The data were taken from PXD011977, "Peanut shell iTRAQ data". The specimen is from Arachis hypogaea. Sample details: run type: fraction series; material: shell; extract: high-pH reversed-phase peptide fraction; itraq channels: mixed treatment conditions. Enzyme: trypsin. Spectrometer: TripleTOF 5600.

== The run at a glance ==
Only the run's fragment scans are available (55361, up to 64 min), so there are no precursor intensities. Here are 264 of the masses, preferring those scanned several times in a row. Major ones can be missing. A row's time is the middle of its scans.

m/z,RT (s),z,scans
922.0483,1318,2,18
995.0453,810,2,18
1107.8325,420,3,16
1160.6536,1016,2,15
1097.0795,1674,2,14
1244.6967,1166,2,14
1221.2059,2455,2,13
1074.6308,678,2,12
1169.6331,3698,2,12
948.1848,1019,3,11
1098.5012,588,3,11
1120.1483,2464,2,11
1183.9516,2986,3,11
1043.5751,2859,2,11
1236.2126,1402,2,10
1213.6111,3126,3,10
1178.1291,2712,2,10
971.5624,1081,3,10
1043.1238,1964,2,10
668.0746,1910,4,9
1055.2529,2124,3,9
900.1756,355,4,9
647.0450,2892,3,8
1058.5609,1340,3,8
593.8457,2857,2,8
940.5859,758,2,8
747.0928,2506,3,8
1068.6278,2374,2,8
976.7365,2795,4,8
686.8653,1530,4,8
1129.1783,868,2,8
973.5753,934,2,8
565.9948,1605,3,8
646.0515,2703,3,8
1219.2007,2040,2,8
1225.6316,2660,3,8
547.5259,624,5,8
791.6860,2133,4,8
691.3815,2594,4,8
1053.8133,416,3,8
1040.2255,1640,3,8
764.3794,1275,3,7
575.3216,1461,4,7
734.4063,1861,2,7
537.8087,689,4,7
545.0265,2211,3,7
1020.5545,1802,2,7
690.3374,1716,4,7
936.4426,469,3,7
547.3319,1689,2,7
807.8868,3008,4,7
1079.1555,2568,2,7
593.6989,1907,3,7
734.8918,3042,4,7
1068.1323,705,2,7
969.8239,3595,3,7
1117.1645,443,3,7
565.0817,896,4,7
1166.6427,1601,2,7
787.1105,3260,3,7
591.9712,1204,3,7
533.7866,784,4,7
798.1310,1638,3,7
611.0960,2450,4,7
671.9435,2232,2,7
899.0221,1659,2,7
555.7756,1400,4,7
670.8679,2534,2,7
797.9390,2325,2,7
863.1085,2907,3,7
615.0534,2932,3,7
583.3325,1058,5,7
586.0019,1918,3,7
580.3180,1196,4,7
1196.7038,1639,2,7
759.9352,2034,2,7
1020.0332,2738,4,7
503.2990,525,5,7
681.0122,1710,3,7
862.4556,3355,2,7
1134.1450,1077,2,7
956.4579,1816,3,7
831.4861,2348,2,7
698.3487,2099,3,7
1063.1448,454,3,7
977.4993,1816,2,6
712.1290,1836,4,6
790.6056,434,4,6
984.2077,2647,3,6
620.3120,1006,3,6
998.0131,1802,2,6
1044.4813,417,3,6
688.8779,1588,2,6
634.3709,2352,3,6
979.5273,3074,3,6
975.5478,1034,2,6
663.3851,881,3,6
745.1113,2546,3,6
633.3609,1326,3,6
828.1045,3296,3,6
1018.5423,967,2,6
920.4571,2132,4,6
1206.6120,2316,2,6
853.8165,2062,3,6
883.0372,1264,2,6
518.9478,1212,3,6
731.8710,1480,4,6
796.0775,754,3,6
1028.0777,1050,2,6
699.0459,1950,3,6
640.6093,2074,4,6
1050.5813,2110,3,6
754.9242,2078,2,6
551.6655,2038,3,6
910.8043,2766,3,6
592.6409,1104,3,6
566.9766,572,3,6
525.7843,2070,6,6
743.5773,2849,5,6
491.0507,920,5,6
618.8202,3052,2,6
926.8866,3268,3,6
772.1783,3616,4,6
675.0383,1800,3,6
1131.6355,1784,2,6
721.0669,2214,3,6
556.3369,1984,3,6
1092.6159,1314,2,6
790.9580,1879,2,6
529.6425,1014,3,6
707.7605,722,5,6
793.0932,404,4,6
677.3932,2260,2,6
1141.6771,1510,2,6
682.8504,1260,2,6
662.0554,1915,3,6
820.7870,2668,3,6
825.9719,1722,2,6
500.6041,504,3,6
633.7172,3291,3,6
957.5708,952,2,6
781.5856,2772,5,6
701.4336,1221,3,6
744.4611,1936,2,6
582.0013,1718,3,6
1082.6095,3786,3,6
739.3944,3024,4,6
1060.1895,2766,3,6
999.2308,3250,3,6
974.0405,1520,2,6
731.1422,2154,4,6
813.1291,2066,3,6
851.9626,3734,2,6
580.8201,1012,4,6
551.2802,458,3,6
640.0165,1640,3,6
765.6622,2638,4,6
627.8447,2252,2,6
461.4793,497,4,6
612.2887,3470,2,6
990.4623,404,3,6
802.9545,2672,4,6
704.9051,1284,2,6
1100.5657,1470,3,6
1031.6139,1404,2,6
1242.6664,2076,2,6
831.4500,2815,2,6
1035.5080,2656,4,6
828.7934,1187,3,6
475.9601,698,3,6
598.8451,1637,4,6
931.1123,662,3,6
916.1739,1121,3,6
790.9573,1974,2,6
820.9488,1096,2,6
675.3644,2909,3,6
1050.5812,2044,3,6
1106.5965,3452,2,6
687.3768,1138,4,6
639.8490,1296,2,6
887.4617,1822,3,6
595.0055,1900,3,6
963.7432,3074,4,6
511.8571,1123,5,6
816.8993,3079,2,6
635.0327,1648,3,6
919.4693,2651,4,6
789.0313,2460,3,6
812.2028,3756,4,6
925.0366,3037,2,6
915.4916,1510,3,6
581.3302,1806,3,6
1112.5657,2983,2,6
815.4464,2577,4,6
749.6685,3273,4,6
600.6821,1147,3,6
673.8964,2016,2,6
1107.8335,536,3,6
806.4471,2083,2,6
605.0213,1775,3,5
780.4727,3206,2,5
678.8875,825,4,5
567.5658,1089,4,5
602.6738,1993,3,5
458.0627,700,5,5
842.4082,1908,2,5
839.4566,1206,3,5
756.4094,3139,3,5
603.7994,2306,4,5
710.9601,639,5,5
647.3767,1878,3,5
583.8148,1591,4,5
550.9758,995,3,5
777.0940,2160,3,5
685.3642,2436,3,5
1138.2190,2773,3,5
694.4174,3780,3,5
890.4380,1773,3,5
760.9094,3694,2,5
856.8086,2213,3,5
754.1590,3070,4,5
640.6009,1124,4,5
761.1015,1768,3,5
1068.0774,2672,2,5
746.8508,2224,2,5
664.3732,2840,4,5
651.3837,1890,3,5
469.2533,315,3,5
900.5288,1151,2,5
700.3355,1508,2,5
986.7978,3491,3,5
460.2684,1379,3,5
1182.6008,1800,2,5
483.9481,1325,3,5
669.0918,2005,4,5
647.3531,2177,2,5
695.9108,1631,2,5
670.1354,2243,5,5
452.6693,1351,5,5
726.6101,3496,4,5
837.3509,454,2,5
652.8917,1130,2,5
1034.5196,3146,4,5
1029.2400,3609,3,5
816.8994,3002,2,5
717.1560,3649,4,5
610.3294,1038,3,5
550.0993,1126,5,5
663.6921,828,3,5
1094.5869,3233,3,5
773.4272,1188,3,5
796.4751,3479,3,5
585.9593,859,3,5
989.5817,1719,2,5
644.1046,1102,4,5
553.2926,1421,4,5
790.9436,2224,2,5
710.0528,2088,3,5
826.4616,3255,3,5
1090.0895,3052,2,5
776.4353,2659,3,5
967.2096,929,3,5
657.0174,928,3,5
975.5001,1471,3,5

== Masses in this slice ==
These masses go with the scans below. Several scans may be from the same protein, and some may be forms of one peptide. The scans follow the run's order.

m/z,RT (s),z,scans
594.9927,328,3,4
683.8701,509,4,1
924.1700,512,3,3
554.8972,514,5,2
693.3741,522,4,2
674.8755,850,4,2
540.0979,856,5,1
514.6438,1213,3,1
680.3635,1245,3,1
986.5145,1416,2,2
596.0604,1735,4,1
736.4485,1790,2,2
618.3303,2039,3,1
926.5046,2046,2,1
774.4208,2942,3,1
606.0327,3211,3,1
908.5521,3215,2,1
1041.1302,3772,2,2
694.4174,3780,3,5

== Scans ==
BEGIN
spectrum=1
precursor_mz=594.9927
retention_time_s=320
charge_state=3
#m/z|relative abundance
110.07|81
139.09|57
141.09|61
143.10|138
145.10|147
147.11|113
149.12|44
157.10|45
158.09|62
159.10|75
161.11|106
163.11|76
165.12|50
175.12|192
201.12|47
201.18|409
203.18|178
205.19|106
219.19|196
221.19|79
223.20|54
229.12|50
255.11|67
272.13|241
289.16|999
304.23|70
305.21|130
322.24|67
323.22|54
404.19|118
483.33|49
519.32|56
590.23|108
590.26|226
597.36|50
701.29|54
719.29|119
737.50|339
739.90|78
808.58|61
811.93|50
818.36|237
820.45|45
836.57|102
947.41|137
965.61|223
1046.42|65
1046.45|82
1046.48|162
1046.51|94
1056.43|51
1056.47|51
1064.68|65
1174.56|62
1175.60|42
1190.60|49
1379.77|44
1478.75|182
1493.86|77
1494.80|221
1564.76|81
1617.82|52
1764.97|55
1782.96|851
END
Peaks accounted for:
y_1 +R: 175.12
y_2 +N: 289.16
y_3 +N[Deamidated]: 404.19
y_5 +GE: 590.26
y_6 +E: 719.29
y_7 +V: 818.36
y_8 +E: 947.41
y_9 +V: 1046.48
b_1 +[iTRAQ8plex]-K[iTRAQ8plex]: 737.50
b_2 +V: 836.57
b_3 +E: 965.61
b_4 +V: 1064.68
b_5++ +E: 597.36
b_7 +GE: 1379.77
b_8 +N[Deamidated]: 1494.80
y_1-NH3: 158.09
y_2-NH3: 272.13
y_6-H2O: 701.29
a_2: 808.58
parent: 1782.96
int. VE-CO: 201.12
int. VE: 229.12
tag ion: 305.21
Best hit: [iTRAQ8plex]-K[iTRAQ8plex]VEVEGEN[Deamidated]NR
Estimated confidence: 99%
Runners-up: none
Protein: MBD domain-containing protein (Ahy_B01g055378, A0A445AW10)

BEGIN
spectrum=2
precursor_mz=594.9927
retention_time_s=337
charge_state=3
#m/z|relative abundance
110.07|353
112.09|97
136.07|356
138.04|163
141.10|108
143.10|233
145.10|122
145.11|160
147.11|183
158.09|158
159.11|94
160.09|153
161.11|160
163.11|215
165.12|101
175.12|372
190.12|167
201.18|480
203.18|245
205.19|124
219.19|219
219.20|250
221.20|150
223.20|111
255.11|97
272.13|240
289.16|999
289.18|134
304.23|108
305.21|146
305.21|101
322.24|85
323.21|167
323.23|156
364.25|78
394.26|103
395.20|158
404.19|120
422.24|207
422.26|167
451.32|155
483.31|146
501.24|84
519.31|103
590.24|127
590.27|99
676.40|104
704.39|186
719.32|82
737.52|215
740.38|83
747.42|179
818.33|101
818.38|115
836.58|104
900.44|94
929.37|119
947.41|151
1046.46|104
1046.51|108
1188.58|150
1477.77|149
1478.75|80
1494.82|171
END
The same precursor as scan 1 and at about the same time. Shared peaks include that scan's b_1, b_2, b_8, y_1, y_2, y_3, y_8 and y_9.
Peaks accounted for:
y_1 +R: 175.12
y_2 +N: 289.16
y_3 +N[Deamidated]: 404.19
y_5 +GE: 590.24
y_8 +EVE: 947.41
y_9 +V: 1046.46
b_1 +[iTRAQ8plex]-K[iTRAQ8plex]: 737.52
b_2 +V: 836.58
b_3++ +E: 483.31
b_8: 1494.82
y_1-NH3: 158.09
y_2-NH3: 272.13
y_8-H2O: 929.37
b_8-NH3: 1477.77
tag ion: 305.21
Best hit: [iTRAQ8plex]-K[iTRAQ8plex]VEVEGEN[Deamidated]NR
Estimated confidence: 98%
Runners-up: none
Protein: MBD domain-containing protein (Ahy_B01g055378, A0A445AW10)

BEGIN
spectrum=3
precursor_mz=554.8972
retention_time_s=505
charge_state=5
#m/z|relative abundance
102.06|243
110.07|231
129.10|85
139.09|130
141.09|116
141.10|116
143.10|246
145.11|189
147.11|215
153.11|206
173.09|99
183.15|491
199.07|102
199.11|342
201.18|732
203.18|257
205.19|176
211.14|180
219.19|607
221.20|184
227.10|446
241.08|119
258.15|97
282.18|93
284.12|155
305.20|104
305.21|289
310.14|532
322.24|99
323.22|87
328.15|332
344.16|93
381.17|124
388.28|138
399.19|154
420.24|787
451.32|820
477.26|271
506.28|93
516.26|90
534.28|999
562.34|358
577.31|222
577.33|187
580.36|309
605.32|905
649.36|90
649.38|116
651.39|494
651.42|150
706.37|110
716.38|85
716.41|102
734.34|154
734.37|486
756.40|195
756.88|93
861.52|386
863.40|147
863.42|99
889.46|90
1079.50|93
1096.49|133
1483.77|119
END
Peaks accounted for:
y_1 +K[iTRAQ8plex]: 451.32
y_2 +E: 580.36
y_3 +A: 651.39
y_5 +PI: 861.52
b_1 +[iTRAQ8plex]-D: 420.24
b_2 +G: 477.26
b_3 +G: 534.28
b_4 +A: 605.32
b_5 +E: 734.37
b_6 +E: 863.40
b_8 +SE: 1079.50
b_9++ +K[iTRAQ8plex]: 756.40
y_2-H2O: 562.34
b_3-H2O: 516.26
a_3: 506.28
a_5: 706.37
int. PI-CO: 183.15
int. PE-CO: 199.11
int. PI: 211.14
int. PE: 227.10
int. API: 282.18
int. PET-H2O: 310.14
int. PET: 328.15
int. SEK[iTRAQ8plex]: 649.38
E immonium: 102.06
tag ion: 305.21
Best hit: [iTRAQ8plex]-DGGAEESEK[iTRAQ8plex]PETAPIAEK[iTRAQ8plex]
Estimated confidence: 99%
Runners-up: none
Protein: MBD domain-containing protein (Ahy_B01g055378, A0A445AW10)

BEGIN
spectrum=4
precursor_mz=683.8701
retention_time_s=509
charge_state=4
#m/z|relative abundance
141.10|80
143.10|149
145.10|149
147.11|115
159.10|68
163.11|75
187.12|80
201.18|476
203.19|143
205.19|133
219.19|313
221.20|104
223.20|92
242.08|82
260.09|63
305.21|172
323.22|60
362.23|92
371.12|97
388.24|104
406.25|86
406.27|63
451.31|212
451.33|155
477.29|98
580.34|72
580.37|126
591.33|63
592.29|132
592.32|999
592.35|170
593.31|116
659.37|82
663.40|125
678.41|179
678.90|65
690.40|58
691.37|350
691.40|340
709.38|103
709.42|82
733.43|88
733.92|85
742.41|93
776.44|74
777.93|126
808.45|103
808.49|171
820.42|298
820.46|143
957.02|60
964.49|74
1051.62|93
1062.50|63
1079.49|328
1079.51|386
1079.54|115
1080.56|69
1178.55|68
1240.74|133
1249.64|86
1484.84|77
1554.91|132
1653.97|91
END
Peaks accounted for:
y_2 +EK[iTRAQ8plex]: 580.37
y_6++: 678.41
y_8 +AQ: 1554.91
y_9 +V: 1653.97
y_12++ +GSD: 957.02
b_2 +[iTRAQ8plex]-TA: 477.29
b_3 +D: 592.32
b_4 +V: 691.40
b_5 +E: 820.42
b_7 +GS: 964.49
b_8 +D: 1079.51
b_10 +VA: 1249.64
y_7-H2O++: 733.43
y_7-NH3++: 733.92
a_4: 663.40
int. GSD-H2O: 242.08
int. GSD: 260.09
tag ion: 305.21
Best hit: [iTRAQ8plex]-TADVEGSDVAQN[Deamidated]K[iTRAQ8plex]VEEK[iTRAQ8plex]
Estimated confidence: 85%
Runners-up: [iTRAQ8plex]-TADVEGSDVAQ[Deamidated]NK[iTRAQ8plex]VEEK[iTRAQ8plex] - 5%
Localization is not certain.
Protein: MBD domain-containing protein (Ahy_B01g055378, A0A445AW10)

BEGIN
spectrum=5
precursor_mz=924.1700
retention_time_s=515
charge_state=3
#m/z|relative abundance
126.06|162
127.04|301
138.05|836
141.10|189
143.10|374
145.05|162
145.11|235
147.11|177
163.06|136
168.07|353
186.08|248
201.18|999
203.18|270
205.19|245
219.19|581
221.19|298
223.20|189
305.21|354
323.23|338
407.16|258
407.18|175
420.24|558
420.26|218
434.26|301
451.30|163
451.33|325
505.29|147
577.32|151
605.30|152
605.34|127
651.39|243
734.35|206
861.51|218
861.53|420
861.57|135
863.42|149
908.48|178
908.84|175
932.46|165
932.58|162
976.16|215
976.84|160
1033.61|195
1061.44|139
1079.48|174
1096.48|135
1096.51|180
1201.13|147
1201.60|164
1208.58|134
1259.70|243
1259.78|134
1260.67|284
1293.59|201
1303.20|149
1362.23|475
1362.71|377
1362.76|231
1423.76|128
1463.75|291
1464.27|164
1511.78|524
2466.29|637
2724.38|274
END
Same neutral mass as scan 3, in a different charge state and at about the same time. The peaks in common include that scan's b_1, b_8, y_3 and y_5.
Peaks accounted for:
y_3 +AEK[iTRAQ8plex]: 651.39
y_5 +PI: 861.53
y_6 +A: 932.58
y_7 +T: 1033.61
y_9 +PE: 1259.70
b_1 +[iTRAQ8plex]-D: 420.24
b_6: 863.42
b_8 +SE: 1079.48
b_9 +K[iTRAQ8plex]: 1511.78
tag ion: 305.21
Best hit: [iTRAQ8plex]-DGGAEESEK[iTRAQ8plex]PETAPIAEK[iTRAQ8plex]
Estimated confidence: 90%
Runners-up: none
Protein: MBD domain-containing protein (Ahy_B01g055378, A0A445AW10)

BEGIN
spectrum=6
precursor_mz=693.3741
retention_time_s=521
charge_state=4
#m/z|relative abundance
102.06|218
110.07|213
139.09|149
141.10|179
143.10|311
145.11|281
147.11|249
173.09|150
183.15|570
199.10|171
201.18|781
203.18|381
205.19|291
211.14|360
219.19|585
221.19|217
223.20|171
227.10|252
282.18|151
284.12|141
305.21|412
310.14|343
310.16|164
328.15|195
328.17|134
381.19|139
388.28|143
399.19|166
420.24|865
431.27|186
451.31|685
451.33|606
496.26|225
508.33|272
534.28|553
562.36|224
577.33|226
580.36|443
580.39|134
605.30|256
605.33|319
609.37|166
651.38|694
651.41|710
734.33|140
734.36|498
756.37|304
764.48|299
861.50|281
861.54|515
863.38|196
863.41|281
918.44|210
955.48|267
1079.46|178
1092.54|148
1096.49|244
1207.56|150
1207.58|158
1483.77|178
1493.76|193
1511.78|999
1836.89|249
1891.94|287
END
Same neutral mass as scan 3, in a different charge state and at about the same time. Shared peaks include scan 3's b_1, b_3, b_4, b_5, b_6, y_1 and y_2.
Peaks accounted for:
y_1 +K[iTRAQ8plex]: 451.31
y_2 +E: 580.36
y_3 +A: 651.41
y_4 +I: 764.48
y_5 +P: 861.54
y_5++: 431.27
b_1 +[iTRAQ8plex]-D: 420.24
b_3 +GG: 534.28
b_4 +A: 605.33
b_5 +E: 734.36
b_6 +E: 863.41
b_9 +SEK[iTRAQ8plex]: 1511.78
b_13++: 955.48
y_2-H2O: 562.36
b_9-H2O: 1493.76
b_13-H2O: 1891.94
int. PETA: 399.19
E immonium: 102.06
tag ion: 305.21
Best hit: [iTRAQ8plex]-DGGAEESEK[iTRAQ8plex]PETAPIAEK[iTRAQ8plex]
Estimated confidence: 99%
Runners-up: none
Protein: MBD domain-containing protein (Ahy_B01g055378, A0A445AW10)

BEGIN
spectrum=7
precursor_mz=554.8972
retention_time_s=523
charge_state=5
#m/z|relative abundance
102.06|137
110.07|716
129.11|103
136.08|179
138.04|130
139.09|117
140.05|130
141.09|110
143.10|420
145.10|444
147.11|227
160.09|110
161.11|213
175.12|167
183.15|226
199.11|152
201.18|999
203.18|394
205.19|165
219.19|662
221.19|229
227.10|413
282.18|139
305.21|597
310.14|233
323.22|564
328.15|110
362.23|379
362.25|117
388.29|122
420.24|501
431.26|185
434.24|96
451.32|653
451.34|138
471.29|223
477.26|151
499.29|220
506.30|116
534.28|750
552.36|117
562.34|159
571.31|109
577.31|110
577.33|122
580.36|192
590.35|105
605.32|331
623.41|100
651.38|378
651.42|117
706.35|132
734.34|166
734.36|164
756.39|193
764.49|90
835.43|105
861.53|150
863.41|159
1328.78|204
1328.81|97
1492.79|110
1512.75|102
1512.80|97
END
Same precursor as scan 3 and at about the same time. The peaks in common include scan 3's b_2, b_3, b_4, b_5, b_9++, y_1, y_2 and y_5.
Peaks accounted for:
y_1 +K[iTRAQ8plex]: 451.32
y_2 +E: 580.36
y_5 +PIA: 861.53
b_1 +[iTRAQ8plex]-D: 420.24
b_2 +G: 477.26
b_3 +G: 534.28
b_4 +A: 605.32
b_5 +E: 734.36
b_9++: 756.39
y_2-H2O: 562.34
int. API: 282.18
int. PET-H2O: 310.14
int. PET: 328.15
E immonium: 102.06
tag ion: 305.21
Best hit: [iTRAQ8plex]-DGGAEESEK[iTRAQ8plex]PETAPIAEK[iTRAQ8plex]
Estimated confidence: 99%
Runners-up: none
Protein: MBD domain-containing protein (Ahy_B01g055378, A0A445AW10)

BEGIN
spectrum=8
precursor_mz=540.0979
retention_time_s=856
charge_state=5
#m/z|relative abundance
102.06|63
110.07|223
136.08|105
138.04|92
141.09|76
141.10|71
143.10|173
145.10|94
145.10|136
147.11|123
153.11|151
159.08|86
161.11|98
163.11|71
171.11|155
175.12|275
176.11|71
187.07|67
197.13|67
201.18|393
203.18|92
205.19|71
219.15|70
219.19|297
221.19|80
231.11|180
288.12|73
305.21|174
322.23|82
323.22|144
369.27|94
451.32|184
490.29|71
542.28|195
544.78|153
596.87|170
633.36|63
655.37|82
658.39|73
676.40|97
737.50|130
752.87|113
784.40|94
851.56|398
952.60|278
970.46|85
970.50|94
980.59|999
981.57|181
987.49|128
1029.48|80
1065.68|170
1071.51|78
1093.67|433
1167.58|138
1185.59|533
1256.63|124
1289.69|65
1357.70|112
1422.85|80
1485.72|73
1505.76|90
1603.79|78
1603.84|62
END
Peaks accounted for:
y_1 +R: 175.12
y_8: 987.49
y_9++ +T: 544.78
y_10 +P: 1185.59
y_11 +A: 1256.63
y_12 +T: 1357.70
y_13++ +F: 752.87
y_14 +V: 1603.84
b_1++ +[iTRAQ8plex]-K[iTRAQ8plex]: 369.27
b_2 +N: 851.56
b_3 +E: 980.59
b_4 +I: 1093.67
b_5++ +V: 596.87
y_4-NH3: 542.28
y_5-NH3: 655.37
y_6-NH3: 784.40
y_8-NH3: 970.46
y_9-NH3: 1071.51
y_10-H2O: 1167.58
b_7-H2O: 1422.85
a_3: 952.60
int. TG: 159.08
int. GE: 187.07
E immonium: 102.06
tag ion: 305.21
Best hit: [iTRAQ8plex]-K[iTRAQ8plex]NEIVFTAPTGEEINNRR
Estimated confidence: 99%
Runners-up: none
Protein: MBD domain-containing protein (Ahy_B01g055378, A0A445AW10)

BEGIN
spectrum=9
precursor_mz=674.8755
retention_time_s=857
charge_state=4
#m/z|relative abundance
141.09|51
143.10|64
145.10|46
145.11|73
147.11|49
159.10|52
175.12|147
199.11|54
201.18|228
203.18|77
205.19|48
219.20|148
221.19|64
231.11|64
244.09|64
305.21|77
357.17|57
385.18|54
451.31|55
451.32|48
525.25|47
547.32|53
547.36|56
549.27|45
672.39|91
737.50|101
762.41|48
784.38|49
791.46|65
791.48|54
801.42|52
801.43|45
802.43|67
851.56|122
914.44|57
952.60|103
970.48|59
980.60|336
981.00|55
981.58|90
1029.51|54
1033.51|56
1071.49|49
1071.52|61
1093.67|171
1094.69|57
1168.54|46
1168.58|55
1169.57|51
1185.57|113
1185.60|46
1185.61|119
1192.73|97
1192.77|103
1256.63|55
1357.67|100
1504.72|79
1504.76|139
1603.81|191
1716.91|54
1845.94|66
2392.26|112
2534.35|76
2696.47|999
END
Same neutral mass as scan 8, in a different charge state and at about the same time. Shared peaks include scan 8's b_2, b_3, b_4, y_1, y_10, y_11, y_12 and y_14.
Peaks accounted for:
y_1 +R: 175.12
y_5: 672.39
y_6 +E: 801.43
y_10: 1185.60
y_11 +A: 1256.63
y_12 +T: 1357.67
y_13 +F: 1504.76
y_14 +V: 1603.81
y_15 +I: 1716.91
y_16 +E: 1845.94
b_2 +[iTRAQ8plex]-K[iTRAQ8plex]N: 851.56
b_3 +E: 980.60
b_4 +I: 1093.67
b_5 +V: 1192.77
y_8-NH3: 970.48
y_9-NH3: 1071.52
y_10-NH3: 1168.58
a_3: 952.60
parent: 2696.47
int. NEI: 357.17
tag ion: 305.21
Best hit: [iTRAQ8plex]-K[iTRAQ8plex]NEIVFTAPTGEEINNRR
Estimated confidence: 99%
Runners-up: none
Protein: MBD domain-containing protein (Ahy_B01g055378, A0A445AW10)

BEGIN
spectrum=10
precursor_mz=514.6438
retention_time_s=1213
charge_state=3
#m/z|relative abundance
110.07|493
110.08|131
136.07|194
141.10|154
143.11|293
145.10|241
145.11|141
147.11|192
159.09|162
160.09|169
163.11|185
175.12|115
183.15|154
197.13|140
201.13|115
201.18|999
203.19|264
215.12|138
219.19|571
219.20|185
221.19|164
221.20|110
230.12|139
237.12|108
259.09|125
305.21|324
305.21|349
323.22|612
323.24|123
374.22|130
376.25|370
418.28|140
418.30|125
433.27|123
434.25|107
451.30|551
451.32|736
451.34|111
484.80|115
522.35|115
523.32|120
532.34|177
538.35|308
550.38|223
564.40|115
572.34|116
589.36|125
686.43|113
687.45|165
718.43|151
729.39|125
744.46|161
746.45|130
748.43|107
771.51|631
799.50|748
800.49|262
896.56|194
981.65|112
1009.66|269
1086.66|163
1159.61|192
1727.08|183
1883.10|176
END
Peaks accounted for: -
Best hit: unassigned

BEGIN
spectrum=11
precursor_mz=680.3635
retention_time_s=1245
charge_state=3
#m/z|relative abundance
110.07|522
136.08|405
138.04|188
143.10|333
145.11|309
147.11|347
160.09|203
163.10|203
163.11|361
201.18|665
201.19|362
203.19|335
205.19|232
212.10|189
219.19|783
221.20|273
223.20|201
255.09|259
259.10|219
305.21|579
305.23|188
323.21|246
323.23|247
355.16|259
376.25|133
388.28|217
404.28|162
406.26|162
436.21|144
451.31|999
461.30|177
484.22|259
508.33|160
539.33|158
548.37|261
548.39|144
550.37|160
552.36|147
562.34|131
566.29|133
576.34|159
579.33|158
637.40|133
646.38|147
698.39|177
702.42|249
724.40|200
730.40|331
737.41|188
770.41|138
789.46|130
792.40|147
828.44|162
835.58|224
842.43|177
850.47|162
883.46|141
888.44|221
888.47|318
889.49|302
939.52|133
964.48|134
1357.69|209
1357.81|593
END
Peaks accounted for: -
Best hit: unidentified

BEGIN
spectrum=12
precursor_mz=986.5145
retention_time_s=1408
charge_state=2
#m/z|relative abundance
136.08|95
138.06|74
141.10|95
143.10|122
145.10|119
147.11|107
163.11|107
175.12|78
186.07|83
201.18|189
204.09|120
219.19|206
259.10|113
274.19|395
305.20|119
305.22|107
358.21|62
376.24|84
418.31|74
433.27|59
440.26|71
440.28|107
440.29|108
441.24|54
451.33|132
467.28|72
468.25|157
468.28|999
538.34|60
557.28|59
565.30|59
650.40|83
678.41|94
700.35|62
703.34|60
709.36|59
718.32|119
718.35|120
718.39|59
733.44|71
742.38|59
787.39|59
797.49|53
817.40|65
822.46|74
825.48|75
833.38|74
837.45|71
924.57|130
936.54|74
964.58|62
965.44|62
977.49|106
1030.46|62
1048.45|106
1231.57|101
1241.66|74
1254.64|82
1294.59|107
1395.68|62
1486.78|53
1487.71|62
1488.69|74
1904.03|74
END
Peaks accounted for:
y_1 +R: 175.12
y_2 +V: 274.19
y_7: 718.35
y_8 +D: 833.38
y_10 +SQ: 1048.45
y_12 +FV: 1294.59
b_1 +[iTRAQ8plex]-Y: 468.28
b_3 +PL: 678.41
b_4 +F: 825.48
y_5-NH3: 557.28
y_7-H2O: 700.35
y_10-H2O: 1030.46
y_14-NH3: 1487.71
a_1: 440.28
a_4: 797.49
parent-H2O++: 977.49
Y immonium: 136.08
Best hit: [iTRAQ8plex]-YPLFVSQDGSNADVR
Estimated confidence: 99%
Runners-up: none
Protein: Alpha-1,3-mannosyl-glycoprotein 2-beta-N-acetylglucosaminyltransferase (Ahy_A01g004703, A0A445EWX8)

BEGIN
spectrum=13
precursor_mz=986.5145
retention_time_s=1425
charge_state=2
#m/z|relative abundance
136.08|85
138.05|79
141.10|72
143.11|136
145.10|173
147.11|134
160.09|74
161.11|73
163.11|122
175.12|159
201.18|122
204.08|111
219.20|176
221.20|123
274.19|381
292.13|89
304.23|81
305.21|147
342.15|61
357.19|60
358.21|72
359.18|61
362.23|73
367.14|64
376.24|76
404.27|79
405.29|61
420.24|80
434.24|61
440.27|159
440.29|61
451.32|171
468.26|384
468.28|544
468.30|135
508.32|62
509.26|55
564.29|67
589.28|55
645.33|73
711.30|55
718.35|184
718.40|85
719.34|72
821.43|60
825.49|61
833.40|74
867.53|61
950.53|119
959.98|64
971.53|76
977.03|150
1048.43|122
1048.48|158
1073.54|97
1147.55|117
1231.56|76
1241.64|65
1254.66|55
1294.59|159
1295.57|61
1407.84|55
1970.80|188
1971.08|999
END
The same precursor as scan 12 and at about the same time. Shared peaks include scan 12's b_1, b_4, y_1, y_2, y_7 and y_12.
Peaks accounted for:
y_1 +R: 175.12
y_2 +V: 274.19
y_7: 718.35
y_10 +SQD: 1048.48
y_11 +V: 1147.55
y_12 +F: 1294.59
b_1 +[iTRAQ8plex]-Y: 468.28
b_4 +PLF: 825.49
b_8: 1254.66
a_1: 440.29
int. PLF: 358.21
Y immonium: 136.08
Best hit: [iTRAQ8plex]-YPLFVSQDGSNADVR
Estimated confidence: 99%
Runners-up: none
Protein: Alpha-1,3-mannosyl-glycoprotein 2-beta-N-acetylglucosaminyltransferase (Ahy_A01g004703, A0A445EWX8)

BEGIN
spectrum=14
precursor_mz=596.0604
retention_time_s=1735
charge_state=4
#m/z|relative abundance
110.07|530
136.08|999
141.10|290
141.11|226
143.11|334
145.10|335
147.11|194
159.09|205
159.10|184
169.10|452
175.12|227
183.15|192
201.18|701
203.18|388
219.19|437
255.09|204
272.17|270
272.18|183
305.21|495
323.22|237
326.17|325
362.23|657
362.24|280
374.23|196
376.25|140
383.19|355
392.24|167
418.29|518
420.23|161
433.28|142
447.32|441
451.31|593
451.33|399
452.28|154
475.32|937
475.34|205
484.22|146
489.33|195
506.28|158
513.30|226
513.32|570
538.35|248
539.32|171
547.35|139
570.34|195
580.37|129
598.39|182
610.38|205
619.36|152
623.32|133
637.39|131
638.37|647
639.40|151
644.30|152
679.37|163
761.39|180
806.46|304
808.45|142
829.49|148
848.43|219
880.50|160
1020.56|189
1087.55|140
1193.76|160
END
Peaks accounted for:
y_1 +R: 175.12
y_2 +P: 272.17
y_4 +LQ: 513.32
y_6 +TM[Oxidation]: 761.39
y_7 +S: 848.43
b_1 +[iTRAQ8plex]-G: 362.23
b_2 +I: 475.32
b_3 +Y: 638.37
b_5 +PA: 806.46
b_7 +VD: 1020.56
a_2: 447.32
a_3: 610.38
int. DPL: 326.17
int. PAVD: 383.19
Y immonium: 136.08
tag ion: 305.21
Best hit: [iTRAQ8plex]-GIYPAVDPLDSTSTM[Oxidation]LQPR
Estimated confidence: 99%
Runners-up: none
Protein: ATP synthase subunit beta, plastid (Ahy_B02g059665, A0A445AGZ1)

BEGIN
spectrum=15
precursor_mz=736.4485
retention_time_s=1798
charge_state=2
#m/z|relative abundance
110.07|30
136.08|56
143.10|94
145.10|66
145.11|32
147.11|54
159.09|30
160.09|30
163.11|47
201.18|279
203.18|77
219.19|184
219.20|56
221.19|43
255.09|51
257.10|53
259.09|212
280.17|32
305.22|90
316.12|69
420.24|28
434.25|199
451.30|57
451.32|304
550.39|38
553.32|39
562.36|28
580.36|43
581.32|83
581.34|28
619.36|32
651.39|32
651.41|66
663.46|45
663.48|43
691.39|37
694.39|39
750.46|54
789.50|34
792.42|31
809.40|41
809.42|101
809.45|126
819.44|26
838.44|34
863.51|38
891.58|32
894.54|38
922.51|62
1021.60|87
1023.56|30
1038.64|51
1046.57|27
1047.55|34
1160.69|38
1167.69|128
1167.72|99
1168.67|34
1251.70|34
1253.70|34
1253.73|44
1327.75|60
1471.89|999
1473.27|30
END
Peaks accounted for:
y_1 +K[iTRAQ8plex]: 451.32
y_2 +V: 550.39
y_3 +L: 663.48
y_5 +LD: 891.58
y_6 +F: 1038.64
b_1 +[iTRAQ8plex]-E: 434.25
b_2 +F: 581.32
b_4 +LD: 809.42
b_5 +L: 922.51
b_6 +V: 1021.60
a_2: 553.32
parent: 1471.89
Best hit: [iTRAQ8plex]-EFLDLVK[iTRAQ8plex]
Estimated confidence: 95%
Runners-up: none
Protein: AP-4 complex subunit epsilon (Ahy_Scaffold1g107287, A0A444WV44)

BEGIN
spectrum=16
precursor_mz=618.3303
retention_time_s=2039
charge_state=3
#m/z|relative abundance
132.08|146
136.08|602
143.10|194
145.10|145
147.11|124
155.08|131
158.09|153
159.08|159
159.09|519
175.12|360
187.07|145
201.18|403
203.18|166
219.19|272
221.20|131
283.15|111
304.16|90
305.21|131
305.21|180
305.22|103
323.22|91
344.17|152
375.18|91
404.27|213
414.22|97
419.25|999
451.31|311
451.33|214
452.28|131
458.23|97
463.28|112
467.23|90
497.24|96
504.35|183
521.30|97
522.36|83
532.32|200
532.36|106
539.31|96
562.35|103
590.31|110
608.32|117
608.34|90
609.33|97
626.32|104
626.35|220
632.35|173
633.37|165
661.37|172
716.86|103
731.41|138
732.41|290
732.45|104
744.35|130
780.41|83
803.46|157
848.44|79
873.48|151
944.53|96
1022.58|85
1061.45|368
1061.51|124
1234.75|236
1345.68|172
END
Peaks accounted for:
y_1 +R: 175.12
y_5: 632.35
y_6 +V: 731.41
y_8 +AA: 873.48
y_9 +A: 944.53
b_1 +[iTRAQ8plex]-F: 452.28
b_2 +S: 539.31
b_3 +S: 626.35
b_5 +PG: 780.41
y_1-NH3: 158.09
y_2-NH3: 344.17
b_2-H2O: 521.30
b_3-H2O: 608.34
W immonium: 159.09
tag ion: 305.21
y_6 iso1: 732.41
Best hit: [iTRAQ8plex]-FSSPGQAAAVSALWR picked at isotope +1
Estimated confidence: 75%
Runners-up: [iTRAQ8plex]-FSSPGQ[Deamidated]AAAVSALWR - 25%
The 1 Da shift has two readings: isotope or deamidation.
Protein: Nuclear pore complex protein NUP35 (Ahy_A02g004963, A0A445E5I6)

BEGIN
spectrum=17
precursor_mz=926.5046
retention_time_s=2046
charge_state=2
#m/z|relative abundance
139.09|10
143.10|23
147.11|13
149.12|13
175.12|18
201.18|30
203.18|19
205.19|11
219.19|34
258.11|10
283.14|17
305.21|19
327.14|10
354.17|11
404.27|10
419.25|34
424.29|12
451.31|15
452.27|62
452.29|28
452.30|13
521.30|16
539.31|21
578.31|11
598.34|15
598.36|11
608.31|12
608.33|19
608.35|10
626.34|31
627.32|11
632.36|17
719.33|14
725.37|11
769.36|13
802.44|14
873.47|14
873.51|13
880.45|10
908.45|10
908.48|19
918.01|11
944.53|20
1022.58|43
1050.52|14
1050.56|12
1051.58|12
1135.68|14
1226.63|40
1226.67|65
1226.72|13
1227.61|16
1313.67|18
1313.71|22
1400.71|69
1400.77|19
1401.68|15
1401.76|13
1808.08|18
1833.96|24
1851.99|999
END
Peaks accounted for:
y_1 +R: 175.12
y_5: 632.36
y_7 +AV: 802.44
y_8 +A: 873.51
y_9 +A: 944.53
y_12 +PGQ: 1226.67
y_13 +S: 1313.71
y_14 +S: 1400.71
b_1 +[iTRAQ8plex]-F: 452.29
b_2 +S: 539.31
b_3 +S: 626.34
b_6 +PGQ: 908.48
b_8 +AA: 1050.56
b_2-H2O: 521.30
b_3-H2O: 608.33
a_1: 424.29
a_3: 598.34
parent-NH3++: 918.01
Best hit: [iTRAQ8plex]-FSSPGQAAAVSALWR
Estimated confidence: 99%
Runners-up: none
Protein: Nuclear pore complex protein NUP35 (Ahy_A02g004963, A0A445E5I6)

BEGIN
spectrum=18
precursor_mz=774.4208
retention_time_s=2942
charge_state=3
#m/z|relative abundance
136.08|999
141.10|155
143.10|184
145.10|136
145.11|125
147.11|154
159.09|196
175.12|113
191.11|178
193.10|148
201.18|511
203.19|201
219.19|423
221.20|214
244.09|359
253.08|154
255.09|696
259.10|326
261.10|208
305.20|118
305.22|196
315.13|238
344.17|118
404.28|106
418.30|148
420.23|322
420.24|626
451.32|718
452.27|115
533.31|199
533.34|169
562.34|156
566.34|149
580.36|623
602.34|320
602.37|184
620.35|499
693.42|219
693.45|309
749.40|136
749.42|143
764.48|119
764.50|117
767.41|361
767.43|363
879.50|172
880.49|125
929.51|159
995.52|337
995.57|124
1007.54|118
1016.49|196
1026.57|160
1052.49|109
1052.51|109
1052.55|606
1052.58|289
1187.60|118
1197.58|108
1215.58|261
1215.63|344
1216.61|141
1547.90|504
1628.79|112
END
Peaks accounted for:
y_1 +K[iTRAQ8plex]: 451.32
y_2 +E: 580.36
y_3 +I: 693.45
y_4 +A: 764.48
b_1 +[iTRAQ8plex]-D: 420.24
b_2 +L: 533.31
b_3 +S: 620.35
b_4 +F: 767.43
b_6 +LN[Deamidated]: 995.52
b_7 +G: 1052.55
b_8 +Y: 1215.63
b_12: 1628.79
b_3-H2O: 602.34
b_4-H2O: 749.40
Y immonium: 136.08
Best hit: [iTRAQ8plex]-DLSFLN[Deamidated]GYVDQAIEK[iTRAQ8plex]
Estimated confidence: 98%
Runners-up: none
Protein: AP-4 complex subunit epsilon (Ahy_Scaffold1g107287, A0A444WV44)

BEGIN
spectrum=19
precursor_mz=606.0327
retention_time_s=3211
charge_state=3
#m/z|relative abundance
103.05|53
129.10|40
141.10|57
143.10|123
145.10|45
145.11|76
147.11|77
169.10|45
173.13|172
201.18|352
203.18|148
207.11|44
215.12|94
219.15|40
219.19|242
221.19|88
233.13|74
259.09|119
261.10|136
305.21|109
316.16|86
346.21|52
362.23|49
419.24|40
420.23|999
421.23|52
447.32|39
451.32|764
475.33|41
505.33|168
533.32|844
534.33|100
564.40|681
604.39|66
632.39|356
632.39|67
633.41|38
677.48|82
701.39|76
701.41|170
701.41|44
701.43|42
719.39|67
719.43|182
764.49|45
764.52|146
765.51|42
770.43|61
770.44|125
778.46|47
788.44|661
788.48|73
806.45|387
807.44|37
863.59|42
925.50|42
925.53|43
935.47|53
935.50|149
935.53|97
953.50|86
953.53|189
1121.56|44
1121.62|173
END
Peaks accounted for:
y_1 +K[iTRAQ8plex]: 451.32
y_2 +L: 564.40
y_3 +I: 677.48
y_4 +S: 764.52
y_5 +V: 863.59
b_1 +[iTRAQ8plex]-D: 420.23
b_2 +L: 533.32
b_3 +V: 632.39
b_4 +S: 719.43
b_5 +S: 806.45
b_6 +F: 953.53
b_4-H2O: 701.41
b_5-H2O: 788.44
b_6-H2O: 935.53
b_8-H2O: 1121.62
a_2: 505.33
a_3: 604.39
a_5: 778.46
a_6: 925.53
tag ion: 305.21
Best hit: [iTRAQ8plex]-DLVSSFVSILK[iTRAQ8plex]
Estimated confidence: 99%
Runners-up: none
Protein: AP-4 complex subunit epsilon (Ahy_Scaffold1g107287, A0A444WV44)

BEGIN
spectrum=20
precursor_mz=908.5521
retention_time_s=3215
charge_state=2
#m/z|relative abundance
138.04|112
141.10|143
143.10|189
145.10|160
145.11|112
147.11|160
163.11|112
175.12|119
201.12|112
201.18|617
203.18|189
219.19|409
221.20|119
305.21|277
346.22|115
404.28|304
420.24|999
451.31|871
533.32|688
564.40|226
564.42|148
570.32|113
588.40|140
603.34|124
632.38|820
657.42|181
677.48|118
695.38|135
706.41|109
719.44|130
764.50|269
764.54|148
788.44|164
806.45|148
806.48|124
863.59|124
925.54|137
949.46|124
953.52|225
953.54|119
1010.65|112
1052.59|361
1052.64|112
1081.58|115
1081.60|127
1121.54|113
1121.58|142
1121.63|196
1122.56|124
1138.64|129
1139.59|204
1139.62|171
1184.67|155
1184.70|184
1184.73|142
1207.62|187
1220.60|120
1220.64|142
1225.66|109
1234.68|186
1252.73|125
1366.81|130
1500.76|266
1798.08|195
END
Same neutral mass as scan 19, in a different charge state and at about the same time. Recurring here: that scan's b_2, b_3, b_5, b_6, y_1, y_2, y_3 and y_5.
Peaks accounted for:
y_1 +K[iTRAQ8plex]: 451.31
y_2 +L: 564.40
y_3 +I: 677.48
y_4 +S: 764.50
y_5 +V: 863.59
y_6 +F: 1010.65
y_8 +SS: 1184.73
b_1 +[iTRAQ8plex]-D: 420.24
b_2 +L: 533.32
b_3 +V: 632.38
b_5 +SS: 806.45
b_6 +F: 953.52
b_7 +V: 1052.59
b_8 +S: 1139.62
b_5-H2O: 788.44
b_8-H2O: 1121.63
b_9-H2O: 1234.68
Best hit: [iTRAQ8plex]-DLVSSFVSILK[iTRAQ8plex]
Estimated confidence: 99%
Runners-up: none
Protein: AP-4 complex subunit epsilon (Ahy_Scaffold1g107287, A0A444WV44)

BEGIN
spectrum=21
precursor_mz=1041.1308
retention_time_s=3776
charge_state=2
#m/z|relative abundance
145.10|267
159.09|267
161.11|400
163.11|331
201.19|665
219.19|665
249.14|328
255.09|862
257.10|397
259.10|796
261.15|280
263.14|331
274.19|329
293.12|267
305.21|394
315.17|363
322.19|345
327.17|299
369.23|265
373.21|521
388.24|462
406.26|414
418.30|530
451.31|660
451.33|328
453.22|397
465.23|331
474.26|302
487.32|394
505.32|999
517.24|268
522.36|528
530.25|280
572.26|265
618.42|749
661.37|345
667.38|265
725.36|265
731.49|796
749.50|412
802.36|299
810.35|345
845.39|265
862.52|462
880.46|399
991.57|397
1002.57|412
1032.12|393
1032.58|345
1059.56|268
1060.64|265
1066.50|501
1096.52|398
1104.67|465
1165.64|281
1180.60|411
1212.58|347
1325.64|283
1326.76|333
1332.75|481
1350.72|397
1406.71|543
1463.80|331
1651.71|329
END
Peaks accounted for:
y_1 +K[iTRAQ8plex]: 451.31
y_2 +A: 522.36
b_1 +[iTRAQ8plex]-T: 406.26
b_2 +V: 505.32
b_3 +L: 618.42
b_4 +I: 731.49
b_5 +M: 862.52
b_6 +E: 991.57
b_7 +L: 1104.67
y_9-H2O: 1332.75
b_2-H2O: 487.32
parent-H2O++: 1032.12
tag ion: 305.21
Best hit: [iTRAQ8plex]-TVLIMELIN[Deamidated]NIAK[iTRAQ8plex]
Estimated confidence: 60%
Runners-up: [iTRAQ8plex]-TVLIMELINNIAK[iTRAQ8plex] picked at isotope +1 - 30%
The 1 Da shift has two readings: isotope or deamidation.
Protein: ATP synthase subunit beta, plastid (Ahy_B02g059665, A0A445AGZ1)

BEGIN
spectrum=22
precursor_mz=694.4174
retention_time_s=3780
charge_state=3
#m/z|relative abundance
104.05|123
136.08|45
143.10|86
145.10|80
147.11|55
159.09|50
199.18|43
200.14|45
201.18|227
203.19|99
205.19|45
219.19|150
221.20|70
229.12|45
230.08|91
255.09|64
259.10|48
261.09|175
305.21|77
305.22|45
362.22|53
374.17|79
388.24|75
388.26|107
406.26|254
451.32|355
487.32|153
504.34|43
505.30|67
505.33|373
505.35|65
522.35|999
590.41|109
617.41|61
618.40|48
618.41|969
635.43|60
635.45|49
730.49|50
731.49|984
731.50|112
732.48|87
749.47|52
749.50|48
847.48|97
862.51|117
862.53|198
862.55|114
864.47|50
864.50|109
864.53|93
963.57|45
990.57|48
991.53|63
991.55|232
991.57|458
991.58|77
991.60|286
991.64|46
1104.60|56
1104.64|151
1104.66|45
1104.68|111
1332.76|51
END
Peaks accounted for:
y_1 +K[iTRAQ8plex]: 451.32
y_2 +A: 522.35
y_3 +I: 635.43
y_4 +N: 749.47
y_5 +N[Deamidated]: 864.50
b_1 +[iTRAQ8plex]-T: 406.26
b_2 +V: 505.33
b_3 +L: 618.41
b_4 +I: 731.50
b_5 +M: 862.53
b_6 +E: 991.58
b_7 +L: 1104.66
b_9 +IN[Deamidated]: 1332.76
y_2-H2O: 504.34
y_5-NH3: 847.48
b_2-H2O: 487.32
a_3: 590.41
int. IN[Deamidated]: 229.12
int. N[Deamidated]N: 230.08
int. IME: 374.17
M immonium: 104.05
Best hit: [iTRAQ8plex]-TVLIMELIN[Deamidated]NIAK[iTRAQ8plex]
Estimated confidence: 95%
Runners-up: none
Protein: ATP synthase subunit beta, plastid (Ahy_B02g059665, A0A445AGZ1)

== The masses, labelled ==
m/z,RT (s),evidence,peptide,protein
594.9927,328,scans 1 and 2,[iTRAQ8plex]-K[iTRAQ8plex]VEVEGEN[Deamidated]NR,MBD domain-containing protein (A0A445AW10)
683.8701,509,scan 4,[iTRAQ8plex]-TADVEGSDVAQN[Deamidated]K[iTRAQ8plex]VEEK[iTRAQ8plex] (site uncertain),MBD domain-containing protein (A0A445AW10)
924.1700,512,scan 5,[iTRAQ8plex]-DGGAEESEK[iTRAQ8plex]PETAPIAEK[iTRAQ8plex],MBD domain-containing protein (A0A445AW10)
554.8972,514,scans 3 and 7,[iTRAQ8plex]-DGGAEESEK[iTRAQ8plex]PETAPIAEK[iTRAQ8plex],MBD domain-containing protein (A0A445AW10)
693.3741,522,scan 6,[iTRAQ8plex]-DGGAEESEK[iTRAQ8plex]PETAPIAEK[iTRAQ8plex],MBD domain-containing protein (A0A445AW10)
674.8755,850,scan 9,[iTRAQ8plex]-K[iTRAQ8plex]NEIVFTAPTGEEINNRR,MBD domain-containing protein (A0A445AW10)
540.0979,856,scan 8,[iTRAQ8plex]-K[iTRAQ8plex]NEIVFTAPTGEEINNRR,MBD domain-containing protein (A0A445AW10)
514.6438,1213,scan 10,unknown,-
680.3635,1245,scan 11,unknown,-
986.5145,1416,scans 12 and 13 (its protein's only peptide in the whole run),[iTRAQ8plex]-YPLFVSQDGSNADVR,"Alpha-1,3-mannosyl-glycoprotein 2-beta-N-acetylglucosaminyltransferase (A0A445EWX8) (rests on one peptide)"
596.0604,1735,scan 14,[iTRAQ8plex]-GIYPAVDPLDSTSTM[Oxidation]LQPR,"ATP synthase subunit beta, plastid (A0A445AGZ1)"
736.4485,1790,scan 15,[iTRAQ8plex]-EFLDLVK[iTRAQ8plex],AP-4 complex subunit epsilon (A0A444WV44)
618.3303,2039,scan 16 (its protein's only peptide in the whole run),[iTRAQ8plex]-FSSPGQAAAVSALWR picked at isotope +1 (uncertain),Nuclear pore complex protein NUP35 (A0A445E5I6) (rests on one peptide)
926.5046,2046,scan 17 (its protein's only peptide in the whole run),[iTRAQ8plex]-FSSPGQAAAVSALWR,Nuclear pore complex protein NUP35 (A0A445E5I6) (rests on one peptide)
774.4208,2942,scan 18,[iTRAQ8plex]-DLSFLN[Deamidated]GYVDQAIEK[iTRAQ8plex],AP-4 complex subunit epsilon (A0A444WV44)
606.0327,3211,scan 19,[iTRAQ8plex]-DLVSSFVSILK[iTRAQ8plex],AP-4 complex subunit epsilon (A0A444WV44)
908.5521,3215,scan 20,[iTRAQ8plex]-DLVSSFVSILK[iTRAQ8plex],AP-4 complex subunit epsilon (A0A444WV44)
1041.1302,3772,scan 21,[iTRAQ8plex]-TVLIMELIN[Deamidated]NIAK[iTRAQ8plex] (uncertain),"ATP synthase subunit beta, plastid (A0A445AGZ1)"
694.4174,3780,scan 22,[iTRAQ8plex]-TVLIMELIN[Deamidated]NIAK[iTRAQ8plex],"ATP synthase subunit beta, plastid (A0A445AGZ1)"

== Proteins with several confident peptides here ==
- Scans 1, 2, 3, 4, 5, 6, 7, 8 and 9: 4 peptides of MBD domain-containing protein (Ahy_B01g055378, A0A445AW10). These scans cover residues 113-130, 266-282 and 290-317 of its 358 residues.
- Scans 14, 21 and 22: 2 peptides of ATP synthase subunit beta, plastid (Ahy_B02g059665, A0A445AGZ1). These scans cover residues 173-185 and 354-372 of its 617 residues.
- Scans 15, 18, 19 and 20: 3 peptides of AP-4 complex subunit epsilon (Ahy_Scaffold1g107287, A0A444WV44). These scans cover residues 24-30, 231-241 and 634-648 of its 973 residues.